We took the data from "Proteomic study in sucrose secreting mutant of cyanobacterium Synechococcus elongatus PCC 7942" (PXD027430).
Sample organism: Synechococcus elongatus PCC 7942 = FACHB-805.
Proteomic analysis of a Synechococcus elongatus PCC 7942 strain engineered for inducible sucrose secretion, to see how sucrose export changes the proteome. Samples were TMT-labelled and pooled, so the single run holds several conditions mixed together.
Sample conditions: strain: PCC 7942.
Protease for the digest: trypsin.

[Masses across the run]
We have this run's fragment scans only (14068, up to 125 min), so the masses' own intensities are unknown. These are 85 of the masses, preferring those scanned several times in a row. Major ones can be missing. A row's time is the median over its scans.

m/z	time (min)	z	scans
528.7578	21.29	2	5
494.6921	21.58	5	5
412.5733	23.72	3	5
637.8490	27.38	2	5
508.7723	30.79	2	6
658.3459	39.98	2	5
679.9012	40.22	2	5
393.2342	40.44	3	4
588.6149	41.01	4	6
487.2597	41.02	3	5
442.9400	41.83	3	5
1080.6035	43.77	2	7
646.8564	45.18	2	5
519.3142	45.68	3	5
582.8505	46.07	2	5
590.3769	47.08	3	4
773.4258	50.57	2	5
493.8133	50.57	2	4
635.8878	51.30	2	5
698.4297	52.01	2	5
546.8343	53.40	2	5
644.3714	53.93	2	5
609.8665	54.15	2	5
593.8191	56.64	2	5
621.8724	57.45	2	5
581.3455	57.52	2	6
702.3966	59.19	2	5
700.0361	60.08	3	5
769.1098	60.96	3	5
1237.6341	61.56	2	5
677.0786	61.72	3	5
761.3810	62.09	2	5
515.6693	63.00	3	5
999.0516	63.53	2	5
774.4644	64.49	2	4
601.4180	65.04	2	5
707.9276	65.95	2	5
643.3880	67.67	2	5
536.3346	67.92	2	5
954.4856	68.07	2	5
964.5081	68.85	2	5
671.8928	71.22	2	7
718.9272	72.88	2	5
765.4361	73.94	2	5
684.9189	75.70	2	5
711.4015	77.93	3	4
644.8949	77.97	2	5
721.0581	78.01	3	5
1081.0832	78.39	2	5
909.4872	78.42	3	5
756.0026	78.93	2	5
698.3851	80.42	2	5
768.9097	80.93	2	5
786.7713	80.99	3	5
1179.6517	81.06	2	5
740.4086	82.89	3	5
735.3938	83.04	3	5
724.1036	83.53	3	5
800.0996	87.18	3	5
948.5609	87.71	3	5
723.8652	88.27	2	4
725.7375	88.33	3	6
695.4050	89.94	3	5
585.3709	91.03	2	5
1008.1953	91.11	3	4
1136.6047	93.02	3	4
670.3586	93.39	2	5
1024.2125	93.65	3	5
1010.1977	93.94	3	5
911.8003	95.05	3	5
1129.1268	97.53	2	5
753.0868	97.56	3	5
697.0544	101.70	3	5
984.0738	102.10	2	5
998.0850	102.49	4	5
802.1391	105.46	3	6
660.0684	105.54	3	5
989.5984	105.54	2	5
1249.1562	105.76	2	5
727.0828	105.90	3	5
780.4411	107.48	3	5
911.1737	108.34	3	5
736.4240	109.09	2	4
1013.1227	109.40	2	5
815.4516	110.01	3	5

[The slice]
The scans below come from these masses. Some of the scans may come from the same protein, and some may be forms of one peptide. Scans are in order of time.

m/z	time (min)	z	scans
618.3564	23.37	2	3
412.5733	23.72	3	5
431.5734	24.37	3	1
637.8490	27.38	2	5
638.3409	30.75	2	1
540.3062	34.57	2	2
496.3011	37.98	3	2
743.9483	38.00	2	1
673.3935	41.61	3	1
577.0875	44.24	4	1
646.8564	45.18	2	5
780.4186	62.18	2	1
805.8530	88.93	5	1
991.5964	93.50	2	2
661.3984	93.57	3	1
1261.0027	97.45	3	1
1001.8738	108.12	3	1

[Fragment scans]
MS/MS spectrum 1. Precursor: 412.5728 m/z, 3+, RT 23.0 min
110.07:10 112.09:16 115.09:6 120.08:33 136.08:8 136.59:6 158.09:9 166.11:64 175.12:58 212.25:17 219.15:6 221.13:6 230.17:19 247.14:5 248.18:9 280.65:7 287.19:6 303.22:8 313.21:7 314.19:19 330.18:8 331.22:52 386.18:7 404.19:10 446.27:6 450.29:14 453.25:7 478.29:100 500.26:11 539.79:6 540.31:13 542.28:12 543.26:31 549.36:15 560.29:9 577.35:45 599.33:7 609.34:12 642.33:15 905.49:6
Plausible peptides:
#1 [+229.1629]-TFVVGGDRR	0.99
Ion assignments:
b2	478.29
y2(2+)	166.11
y1	175.12
b1	331.22
b3	577.35
imm F	120.08
y5-NH3	543.26
intact tag	230.17
y2-NH3	314.19
imm R-NH3	112.09
a3	549.36
y6-NH3	642.33
a2	450.29
y5-H2O	542.28
y1-NH3	158.09
y5	560.29
y6(2+)	330.18
a1	303.22
internal GGDR	386.18
y8(2+)	453.25
y2-H2O	313.21
y5(2+)	280.65
internal FV-CO	219.15
b7	905.49
internal FV	247.14

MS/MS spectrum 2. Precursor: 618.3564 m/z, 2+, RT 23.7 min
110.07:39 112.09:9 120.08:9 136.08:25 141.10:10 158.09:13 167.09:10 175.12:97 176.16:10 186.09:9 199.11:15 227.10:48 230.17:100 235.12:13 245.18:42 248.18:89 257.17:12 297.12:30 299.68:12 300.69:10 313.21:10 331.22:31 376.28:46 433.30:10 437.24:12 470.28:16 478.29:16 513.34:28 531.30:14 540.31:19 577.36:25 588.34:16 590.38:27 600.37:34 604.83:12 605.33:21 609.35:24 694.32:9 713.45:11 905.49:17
Same neutral mass as scan 1, in a different charge state. Shared peaks include scan 1's b1, b2, b3, b7 and y1.
Plausible peptides:
#1 [+229.1629]-TFVVGGDRR	0.99
Ion assignments:
intact tag	230.17
y1	175.12
b1	331.22
b3	577.36
p-H2O(2+)	609.35
b7	905.49
b2	478.29
b8(2+)	531.30
y1-NH3	158.09
y2-H2O	313.21
imm F	120.08
imm R-NH3	112.09

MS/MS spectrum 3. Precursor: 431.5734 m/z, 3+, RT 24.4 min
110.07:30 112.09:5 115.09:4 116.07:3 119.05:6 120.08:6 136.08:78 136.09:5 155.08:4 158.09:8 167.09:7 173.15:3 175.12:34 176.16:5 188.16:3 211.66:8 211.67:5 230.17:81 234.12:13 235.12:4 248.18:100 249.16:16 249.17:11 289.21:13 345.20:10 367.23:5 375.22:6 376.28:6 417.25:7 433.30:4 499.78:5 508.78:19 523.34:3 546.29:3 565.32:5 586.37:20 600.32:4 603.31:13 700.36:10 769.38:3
Plausible peptides:
#1 [+229.1629]-YLSPGELER	0.99
Ion assignments:
intact tag	230.17
imm Y	136.08
y1	175.12
y6(3+)	234.12
y5	603.31
y6	700.36
y1-NH3	158.09
y3	417.25
imm R-NH3	112.09
y7-H2O	769.38
y4	546.29

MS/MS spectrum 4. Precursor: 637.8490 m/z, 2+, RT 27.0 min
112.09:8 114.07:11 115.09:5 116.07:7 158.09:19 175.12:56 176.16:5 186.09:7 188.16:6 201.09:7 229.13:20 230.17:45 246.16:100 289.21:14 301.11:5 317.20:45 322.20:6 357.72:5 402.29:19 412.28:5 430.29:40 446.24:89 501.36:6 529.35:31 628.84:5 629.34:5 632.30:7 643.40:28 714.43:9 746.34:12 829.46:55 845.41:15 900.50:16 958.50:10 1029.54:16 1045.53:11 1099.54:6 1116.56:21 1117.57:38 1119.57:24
Plausible peptides:
#1 [+229.1629]-SIVNADAEAR	0.99
Ion assignments:
y2	246.16
y4	446.24
y1	175.12
b6	829.46
intact tag	230.17
b1	317.20
b2	430.29
b3	529.35
b4	643.40
y2-NH3	229.13
y1-NH3	158.09
a2	402.29
b7	900.50
b8	1029.54
y8	845.41
a1	289.21
y7	746.34
y9	958.50
b5	714.43
imm R-NH3	112.09
internal AE	201.09
internal NA	186.09
y6	632.30
a3	501.36
internal NAD	301.11
p-NH3(2+)	629.34
p-H2O(2+)	628.84
b2-H2O	412.28

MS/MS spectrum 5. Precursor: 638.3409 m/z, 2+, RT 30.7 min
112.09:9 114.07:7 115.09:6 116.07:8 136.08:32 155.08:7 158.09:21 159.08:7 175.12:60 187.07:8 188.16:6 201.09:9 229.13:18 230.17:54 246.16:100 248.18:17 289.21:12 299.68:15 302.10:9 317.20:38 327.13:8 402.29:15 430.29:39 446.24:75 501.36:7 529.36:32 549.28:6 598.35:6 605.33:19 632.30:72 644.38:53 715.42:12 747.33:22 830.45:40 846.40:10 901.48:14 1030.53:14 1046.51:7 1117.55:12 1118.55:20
Against scan 4, this peptide measures about 0.98 Da heavier. The peaks in common include scan 4's b1, b2, b3, y1, y2, y4 and y6. Moved by the same mass: that scan's b4 to 644.38, b5 to 715.42, b6 to 830.45, b7 to 901.48, b8 to 1030.53.
Plausible peptides:
#1 [+229.1629]-SIVN[+0.9840]ADAEAR	0.99
Ion assignments:
y2	246.16
y4	446.24
y6	632.30
y1	175.12
intact tag	230.17
b4	644.38
b6	830.45
b2	430.29
b1	317.20
b3	529.36
y7	747.33
y1-NH3	158.09
y2-NH3	229.13
a2	402.29
b7	901.48
b8	1030.53
b5	715.42
a1	289.21
y8	846.40
internal N[+0.9840]AD	302.10
internal AE	201.09
imm R-NH3	112.09
internal N[+0.9840]A	187.07
a3	501.36
internal N[+0.9840]A-CO	159.08

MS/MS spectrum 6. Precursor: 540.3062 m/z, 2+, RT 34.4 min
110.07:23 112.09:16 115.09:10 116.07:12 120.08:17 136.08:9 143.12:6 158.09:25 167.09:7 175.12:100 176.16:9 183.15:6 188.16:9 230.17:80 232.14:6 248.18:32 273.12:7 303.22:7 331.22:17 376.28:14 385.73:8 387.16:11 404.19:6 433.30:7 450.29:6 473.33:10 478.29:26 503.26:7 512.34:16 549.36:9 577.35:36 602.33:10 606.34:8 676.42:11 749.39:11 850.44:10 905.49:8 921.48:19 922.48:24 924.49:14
Against scan 1, the neutral mass is about 156.10 Da lighter. Shared peaks include scan 1's b1, b2, b3, b7 and y1. Moved by the same mass: scan 1's y5 to 404.19 (y4 here).
Plausible peptides:
#1 [+229.1629]-TFVVGGDR	0.99
Ion assignments:
y1	175.12
intact tag	230.17
b3	577.35
b2	478.29
y1-NH3	158.09
b1	331.22
imm F	120.08
imm R-NH3	112.09
y7	749.39
b4	676.42
y4-NH3	387.16
y6	602.33
a3	549.36
b7	905.49
y2-NH3	273.12
a1	303.22
y5	503.26
a2	450.29
y4	404.19

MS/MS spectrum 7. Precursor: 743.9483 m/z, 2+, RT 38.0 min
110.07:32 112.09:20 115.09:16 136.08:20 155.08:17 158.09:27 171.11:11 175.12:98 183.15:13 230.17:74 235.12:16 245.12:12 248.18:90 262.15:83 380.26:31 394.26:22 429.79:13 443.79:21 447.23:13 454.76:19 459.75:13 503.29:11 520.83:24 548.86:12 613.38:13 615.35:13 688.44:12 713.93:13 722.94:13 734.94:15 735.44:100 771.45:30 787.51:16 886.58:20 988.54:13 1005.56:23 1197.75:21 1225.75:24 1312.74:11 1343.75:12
Plausible peptides:
#1 [+229.1629]-LRIAQTIAESR	0.90
Ion assignments:
p-NH3(2+)	735.44
y1	175.12
y2	262.15
intact tag	230.17
y1-NH3	158.09
b9	1225.75
a9	1197.75
imm R-NH3	112.09
p-H2O(2+)	734.94
y9	988.54
b9(2+)	613.38
y2-NH3	245.12
b8(2+)	548.86

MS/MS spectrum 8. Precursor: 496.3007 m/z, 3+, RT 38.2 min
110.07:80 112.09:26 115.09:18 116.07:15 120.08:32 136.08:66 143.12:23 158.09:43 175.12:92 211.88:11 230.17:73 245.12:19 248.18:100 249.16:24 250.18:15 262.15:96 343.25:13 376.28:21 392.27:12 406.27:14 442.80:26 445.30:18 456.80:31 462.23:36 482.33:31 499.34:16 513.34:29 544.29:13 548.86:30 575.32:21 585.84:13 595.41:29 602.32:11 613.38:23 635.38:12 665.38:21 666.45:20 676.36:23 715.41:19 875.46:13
Same neutral mass as scan 7, in a different charge state and at about the same time. Shared peaks include scan 7's b8(2+), b9(2+), y1 and y2.
Plausible peptides:
#1 [+229.1629]-LRIAQTIAESR	0.99
Ion assignments:
y2	262.15
y1	175.12
intact tag	230.17
y1-NH3	158.09
y4	462.23
b6(2+)	456.80
b2-NH3	482.33
b8(2+)	548.86
b3-NH3	595.41
b7(2+)	513.34
imm R-NH3	112.09
y6	676.36
b9(2+)	613.38
y5	575.32
b4-NH3	666.45
y2-NH3	245.12
b2(2+)	250.18
b5(2+)	406.27
y8	875.46
b1	343.25

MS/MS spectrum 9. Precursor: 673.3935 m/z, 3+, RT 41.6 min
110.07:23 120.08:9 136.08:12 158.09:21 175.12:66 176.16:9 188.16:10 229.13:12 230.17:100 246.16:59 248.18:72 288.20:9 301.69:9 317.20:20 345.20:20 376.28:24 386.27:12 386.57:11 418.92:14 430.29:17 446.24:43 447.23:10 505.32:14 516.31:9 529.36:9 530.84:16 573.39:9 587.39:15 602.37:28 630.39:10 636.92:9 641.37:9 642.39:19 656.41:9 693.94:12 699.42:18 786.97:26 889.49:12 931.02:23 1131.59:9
Relative to scan 4, this peptide measures about 743.48 Da heavier. Shared peaks include that scan's b1, b2, b3, y1, y2 and y4.
Plausible peptides:
#1 [+229.1629]-SIVSK[+229.1629]SIVNADAEAR	0.99
Ion assignments:
intact tag	230.17
y1	175.12
y2	246.16
y4	446.24
b11(2+)	786.97
y1-NH3	158.09
b1	317.20
b2	430.29
b6(2+)	530.84
b7(2+)	587.39
y2-NH3	229.13
b9(2+)	693.94
b3	529.36
b8(2+)	636.92

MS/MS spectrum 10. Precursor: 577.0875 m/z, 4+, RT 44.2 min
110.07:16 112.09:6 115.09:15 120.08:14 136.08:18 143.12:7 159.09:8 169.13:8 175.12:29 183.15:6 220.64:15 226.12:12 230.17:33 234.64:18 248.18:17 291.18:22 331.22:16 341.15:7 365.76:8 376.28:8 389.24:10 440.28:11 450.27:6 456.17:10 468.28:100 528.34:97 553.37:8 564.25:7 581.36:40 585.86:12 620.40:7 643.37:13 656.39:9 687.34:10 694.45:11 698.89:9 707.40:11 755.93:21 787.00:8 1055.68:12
Plausible peptides:
#1 [+229.1629]-THLLTPQDDPVEVVK[+229.1629]R	0.99
Ion assignments:
b2	468.28
y7(2+)	528.34
b3	581.36
intact tag	230.17
y1	175.12
b3(2+)	291.18
y11(2+)	755.93
b2(2+)	234.64
b1	331.22
imm H	110.07
y9(2+)	643.37
y7	1055.68
internal PQ	226.12
y8(2+)	585.86
b4	694.45
a2	440.28
y10(2+)	707.40
internal PQDD	456.17
b5-H2O(2+)	389.24
y10-NH3(2+)	698.89
y4(2+)	365.76
a3	553.37
internal PQD	341.15
imm R-NH3	112.09
b2-H2O	450.27

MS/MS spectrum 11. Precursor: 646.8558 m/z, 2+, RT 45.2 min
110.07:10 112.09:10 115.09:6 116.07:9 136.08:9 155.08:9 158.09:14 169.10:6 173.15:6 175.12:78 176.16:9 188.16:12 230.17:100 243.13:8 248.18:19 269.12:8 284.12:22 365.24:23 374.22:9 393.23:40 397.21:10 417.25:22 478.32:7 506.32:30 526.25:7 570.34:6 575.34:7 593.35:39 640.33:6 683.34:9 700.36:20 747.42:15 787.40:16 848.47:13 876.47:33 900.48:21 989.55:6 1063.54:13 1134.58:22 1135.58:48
Same neutral mass as scan 3, in a different charge state, but 21 min later. The peaks in common include scan 3's y1, y3 and y6.
Plausible peptides:
#1 [+229.1629]-YLSPGELER	0.99
Ion assignments:
intact tag	230.17
y1	175.12
b1	393.23
b3	593.35
b6	876.47
b2	506.32
a1	365.24
internal PGE	284.12
y3	417.25
y8	900.48
y6	700.36
y7	787.40
b5	747.42
y1-NH3	158.09
a6	848.47
imm R-NH3	112.09
internal PGEL	397.21
imm Y	136.08
internal PG	155.08
y6-NH3	683.34
internal EL	243.13
internal PGELE	526.25
b3-H2O	575.34
a2	478.32
b7	989.55

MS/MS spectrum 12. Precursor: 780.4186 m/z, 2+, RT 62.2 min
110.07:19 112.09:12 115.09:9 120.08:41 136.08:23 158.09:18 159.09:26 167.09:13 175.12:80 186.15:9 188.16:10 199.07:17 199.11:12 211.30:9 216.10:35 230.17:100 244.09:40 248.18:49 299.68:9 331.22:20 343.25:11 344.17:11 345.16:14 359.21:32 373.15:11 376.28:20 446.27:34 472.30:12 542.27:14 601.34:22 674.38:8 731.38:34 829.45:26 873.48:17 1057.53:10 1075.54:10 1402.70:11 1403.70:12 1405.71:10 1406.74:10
Plausible peptides:
#1 [+229.1629]-ELELDTAPTWR	0.99
Ion assignments:
intact tag	230.17
y1	175.12
y6	731.38
b1	359.21
b5	829.45
imm W	159.09
b3	601.34
a1	331.22
y1-NH3	158.09
y4-NH3	542.27
b2	472.30
imm R-NH3	112.09
y2-NH3	344.17

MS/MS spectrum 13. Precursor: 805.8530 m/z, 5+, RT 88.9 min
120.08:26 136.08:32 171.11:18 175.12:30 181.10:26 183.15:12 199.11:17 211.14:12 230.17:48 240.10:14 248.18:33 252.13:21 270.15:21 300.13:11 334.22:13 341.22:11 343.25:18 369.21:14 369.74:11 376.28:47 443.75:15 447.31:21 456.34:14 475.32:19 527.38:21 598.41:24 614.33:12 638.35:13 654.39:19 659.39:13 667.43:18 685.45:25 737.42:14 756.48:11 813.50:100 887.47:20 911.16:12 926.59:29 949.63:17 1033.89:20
Plausible peptides:
#1 [+229.1629]-ILAASAGLPTAVLESALRDNPAGNADEQTPIVLVRPR	0.90
Ion assignments:
b7	813.50
intact tag	230.17
y1	175.12
b8	926.59
internal PT-H2O	181.10
b5	685.45
b4	598.41
internal PTA	270.15
internal PTA-H2O	252.13
b3	527.38
y29(3+)	1033.89
y8(2+)	475.32
y11(2+)	654.39
b5-H2O	667.43
internal GL	171.11
b1	343.25
internal PT	199.11
y8	949.63
b2	456.34
internal GLPT	369.21
y25(3+)	911.16
internal LP-CO	183.15
internal LP	211.14
b6	756.48

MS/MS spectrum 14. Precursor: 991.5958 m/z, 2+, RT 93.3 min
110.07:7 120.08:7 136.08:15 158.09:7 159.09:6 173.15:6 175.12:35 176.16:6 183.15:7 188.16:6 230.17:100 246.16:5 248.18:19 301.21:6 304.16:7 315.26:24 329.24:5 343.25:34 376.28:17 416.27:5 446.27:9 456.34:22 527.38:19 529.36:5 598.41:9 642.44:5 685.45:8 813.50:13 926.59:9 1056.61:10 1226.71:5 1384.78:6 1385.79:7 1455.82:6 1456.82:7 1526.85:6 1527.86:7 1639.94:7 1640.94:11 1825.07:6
Compared with scan 13, the neutral mass is about 2043.05 Da lighter. The peaks in common include scan 13's b1, b2, b3, b4, b5, b7, b8 and y1.
Plausible peptides:
#1 [+229.1629]-ILAASAGLPTAVLESALR	0.99
Ion assignments:
intact tag	230.17
y1	175.12
b1	343.25
a1	315.26
b2	456.34
b3	527.38
b7	813.50
y17 M+1	1640.94
y10	1056.61
b4	598.41
b8	926.59
y4	446.27
b5	685.45
y1-NH3	158.09
y16 M+1	1527.86
y14 M+1	1385.79
y17	1639.94
y15 M+1	1456.82
y14	1384.78
y16	1526.85
y15	1455.82
y12	1226.71

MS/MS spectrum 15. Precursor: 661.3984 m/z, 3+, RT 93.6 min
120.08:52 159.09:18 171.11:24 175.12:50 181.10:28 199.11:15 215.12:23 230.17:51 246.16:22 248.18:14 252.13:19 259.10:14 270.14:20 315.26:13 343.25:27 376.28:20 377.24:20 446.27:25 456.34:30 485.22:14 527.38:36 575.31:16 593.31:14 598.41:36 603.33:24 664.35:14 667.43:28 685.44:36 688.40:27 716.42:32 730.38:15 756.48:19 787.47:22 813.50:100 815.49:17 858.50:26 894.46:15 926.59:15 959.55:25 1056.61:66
The same neutral mass as scan 14, at another charge and at about the same time. Recurring here: scan 14's b3, b4, b5, b7, b8, y1, y4 and y10.
Plausible peptides:
#1 [+229.1629]-ILAASAGLPTAVLESALR	0.99
Ion assignments:
b7	813.50
y10	1056.61
intact tag	230.17
y1	175.12
b3	527.38
b5	685.44
b4	598.41
b2	456.34
internal PT-H2O	181.10
b5-H2O	667.43
b1	343.25
y6	688.40
y8	858.50
y4	446.27
y9	959.55
internal GL	171.11
y7	787.47
internal PTA	270.14
internal PTA-H2O	252.13
b6	756.48
y5	575.31
internal PT	199.11
b8	926.59
a1	315.26

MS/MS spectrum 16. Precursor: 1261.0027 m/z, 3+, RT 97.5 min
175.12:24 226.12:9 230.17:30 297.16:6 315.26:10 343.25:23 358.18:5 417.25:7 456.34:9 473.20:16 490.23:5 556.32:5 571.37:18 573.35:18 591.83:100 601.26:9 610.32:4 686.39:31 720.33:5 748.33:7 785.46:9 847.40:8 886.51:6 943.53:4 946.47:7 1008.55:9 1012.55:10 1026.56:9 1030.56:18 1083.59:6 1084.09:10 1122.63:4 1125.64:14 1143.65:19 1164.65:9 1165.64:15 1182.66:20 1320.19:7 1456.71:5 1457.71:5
Plausible peptides:
#1 [+229.1629]-LIDDVTGSLPPYDQFVVLGPQDPQAVVDRIER	0.90
Ion assignments:
y10(2+)	591.83
b4	686.39
intact tag	230.17
y1	175.12
b1	343.25
y10	1182.66
b9	1143.65
b3	571.37
y4	573.35
b8	1030.56
internal PPYD	473.20
y10-NH3	1165.64
b9-H2O	1125.64
a1	315.26
b8-H2O	1012.55
y19(2+) M+1	1084.09
b5	785.46
internal PPYDQ	601.26
b2	456.34
y10-H2O	1164.65
internal PQ	226.12
y3	417.25
internal PPYDQF	748.33
b6	886.51
internal PQA	297.16
y19(2+)	1083.59
internal DQFV	490.23
y4-NH3	556.32
internal PPY	358.18
b7	943.53
internal PQAVVD	610.32

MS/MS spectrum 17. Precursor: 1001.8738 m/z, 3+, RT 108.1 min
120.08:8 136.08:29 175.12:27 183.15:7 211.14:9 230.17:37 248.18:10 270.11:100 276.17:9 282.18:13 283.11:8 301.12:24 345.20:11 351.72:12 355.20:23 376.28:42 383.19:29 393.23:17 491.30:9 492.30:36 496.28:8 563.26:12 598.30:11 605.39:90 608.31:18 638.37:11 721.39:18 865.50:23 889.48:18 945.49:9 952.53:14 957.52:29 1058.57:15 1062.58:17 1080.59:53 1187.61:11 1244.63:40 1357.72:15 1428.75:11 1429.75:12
Plausible peptides:
#1 [+229.1629]-YVLPYSQPGDLLAIGETPLAIMQER	0.99
Ion assignments:
internal PGD	270.11
b3	605.39
b7	1080.59
y11	1244.63
intact tag	230.17
b2	492.30
imm Y	136.08
y8	957.52
internal PGDL	383.19
y1	175.12
b5	865.50
b7-H2O	1062.58
b1	393.23
y9	1058.57
y12	1357.72
b6	952.53
internal PLA	282.18
y13 M+1	1429.75
y4	563.26
y13	1428.75
y10	1187.61
internal LP	211.14
internal PGDLL	496.28
internal LP-CO	183.15

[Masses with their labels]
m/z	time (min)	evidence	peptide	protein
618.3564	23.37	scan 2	[+229.1629]-TFVVGGDRR	apcA
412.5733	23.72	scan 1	[+229.1629]-TFVVGGDRR	apcA
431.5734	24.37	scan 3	[+229.1629]-YLSPGELER	apcA
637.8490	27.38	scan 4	[+229.1629]-SIVNADAEAR	apcA
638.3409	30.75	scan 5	[+229.1629]-SIVN[+0.9840]ADAEAR	apcA
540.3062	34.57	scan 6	[+229.1629]-TFVVGGDR	apcA
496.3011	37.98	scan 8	[+229.1629]-LRIAQTIAESR	apcA
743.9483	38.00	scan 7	[+229.1629]-LRIAQTIAESR	apcA
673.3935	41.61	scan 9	[+229.1629]-SIVSK[+229.1629]SIVNADAEAR	apcA
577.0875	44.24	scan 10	[+229.1629]-THLLTPQDDPVEVVK[+229.1629]R	F420-0:Gamma-glutamyl ligase (Q31KI9)
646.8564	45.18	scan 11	[+229.1629]-YLSPGELER	apcA
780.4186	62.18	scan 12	[+229.1629]-ELELDTAPTWR	F420-0:Gamma-glutamyl ligase (Q31KI9)
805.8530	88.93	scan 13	[+229.1629]-ILAASAGLPTAVLESALRDNPAGNADEQTPIVLVRPR	F420-0:Gamma-glutamyl ligase (Q31KI9)
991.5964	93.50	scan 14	[+229.1629]-ILAASAGLPTAVLESALR	F420-0:Gamma-glutamyl ligase (Q31KI9)
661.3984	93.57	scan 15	[+229.1629]-ILAASAGLPTAVLESALR	F420-0:Gamma-glutamyl ligase (Q31KI9)
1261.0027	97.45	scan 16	[+229.1629]-LIDDVTGSLPPYDQFVVLGPQDPQAVVDRIER	F420-0:Gamma-glutamyl ligase (Q31KI9)
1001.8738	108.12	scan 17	[+229.1629]-YVLPYSQPGDLLAIGETPLAIMQER	F420-0:Gamma-glutamyl ligase (Q31KI9)

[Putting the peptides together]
- Scans 1, 2, 3, 4, 5, 6, 7, 8, 9 and 11: 6 peptides of Allophycocyanin alpha chain (apcA, P06112). These scans cover residues 2-25 and 28-47 of its 161 residues.
- Scans 10, 12, 13, 14, 15, 16 and 17: 6 peptides of F420-0:Gamma-glutamyl ligase (Synpcc7942_2400, Q31KI9). These scans cover residues 164-174, 186-226, 299-330 and 349-385 of its 385 residues.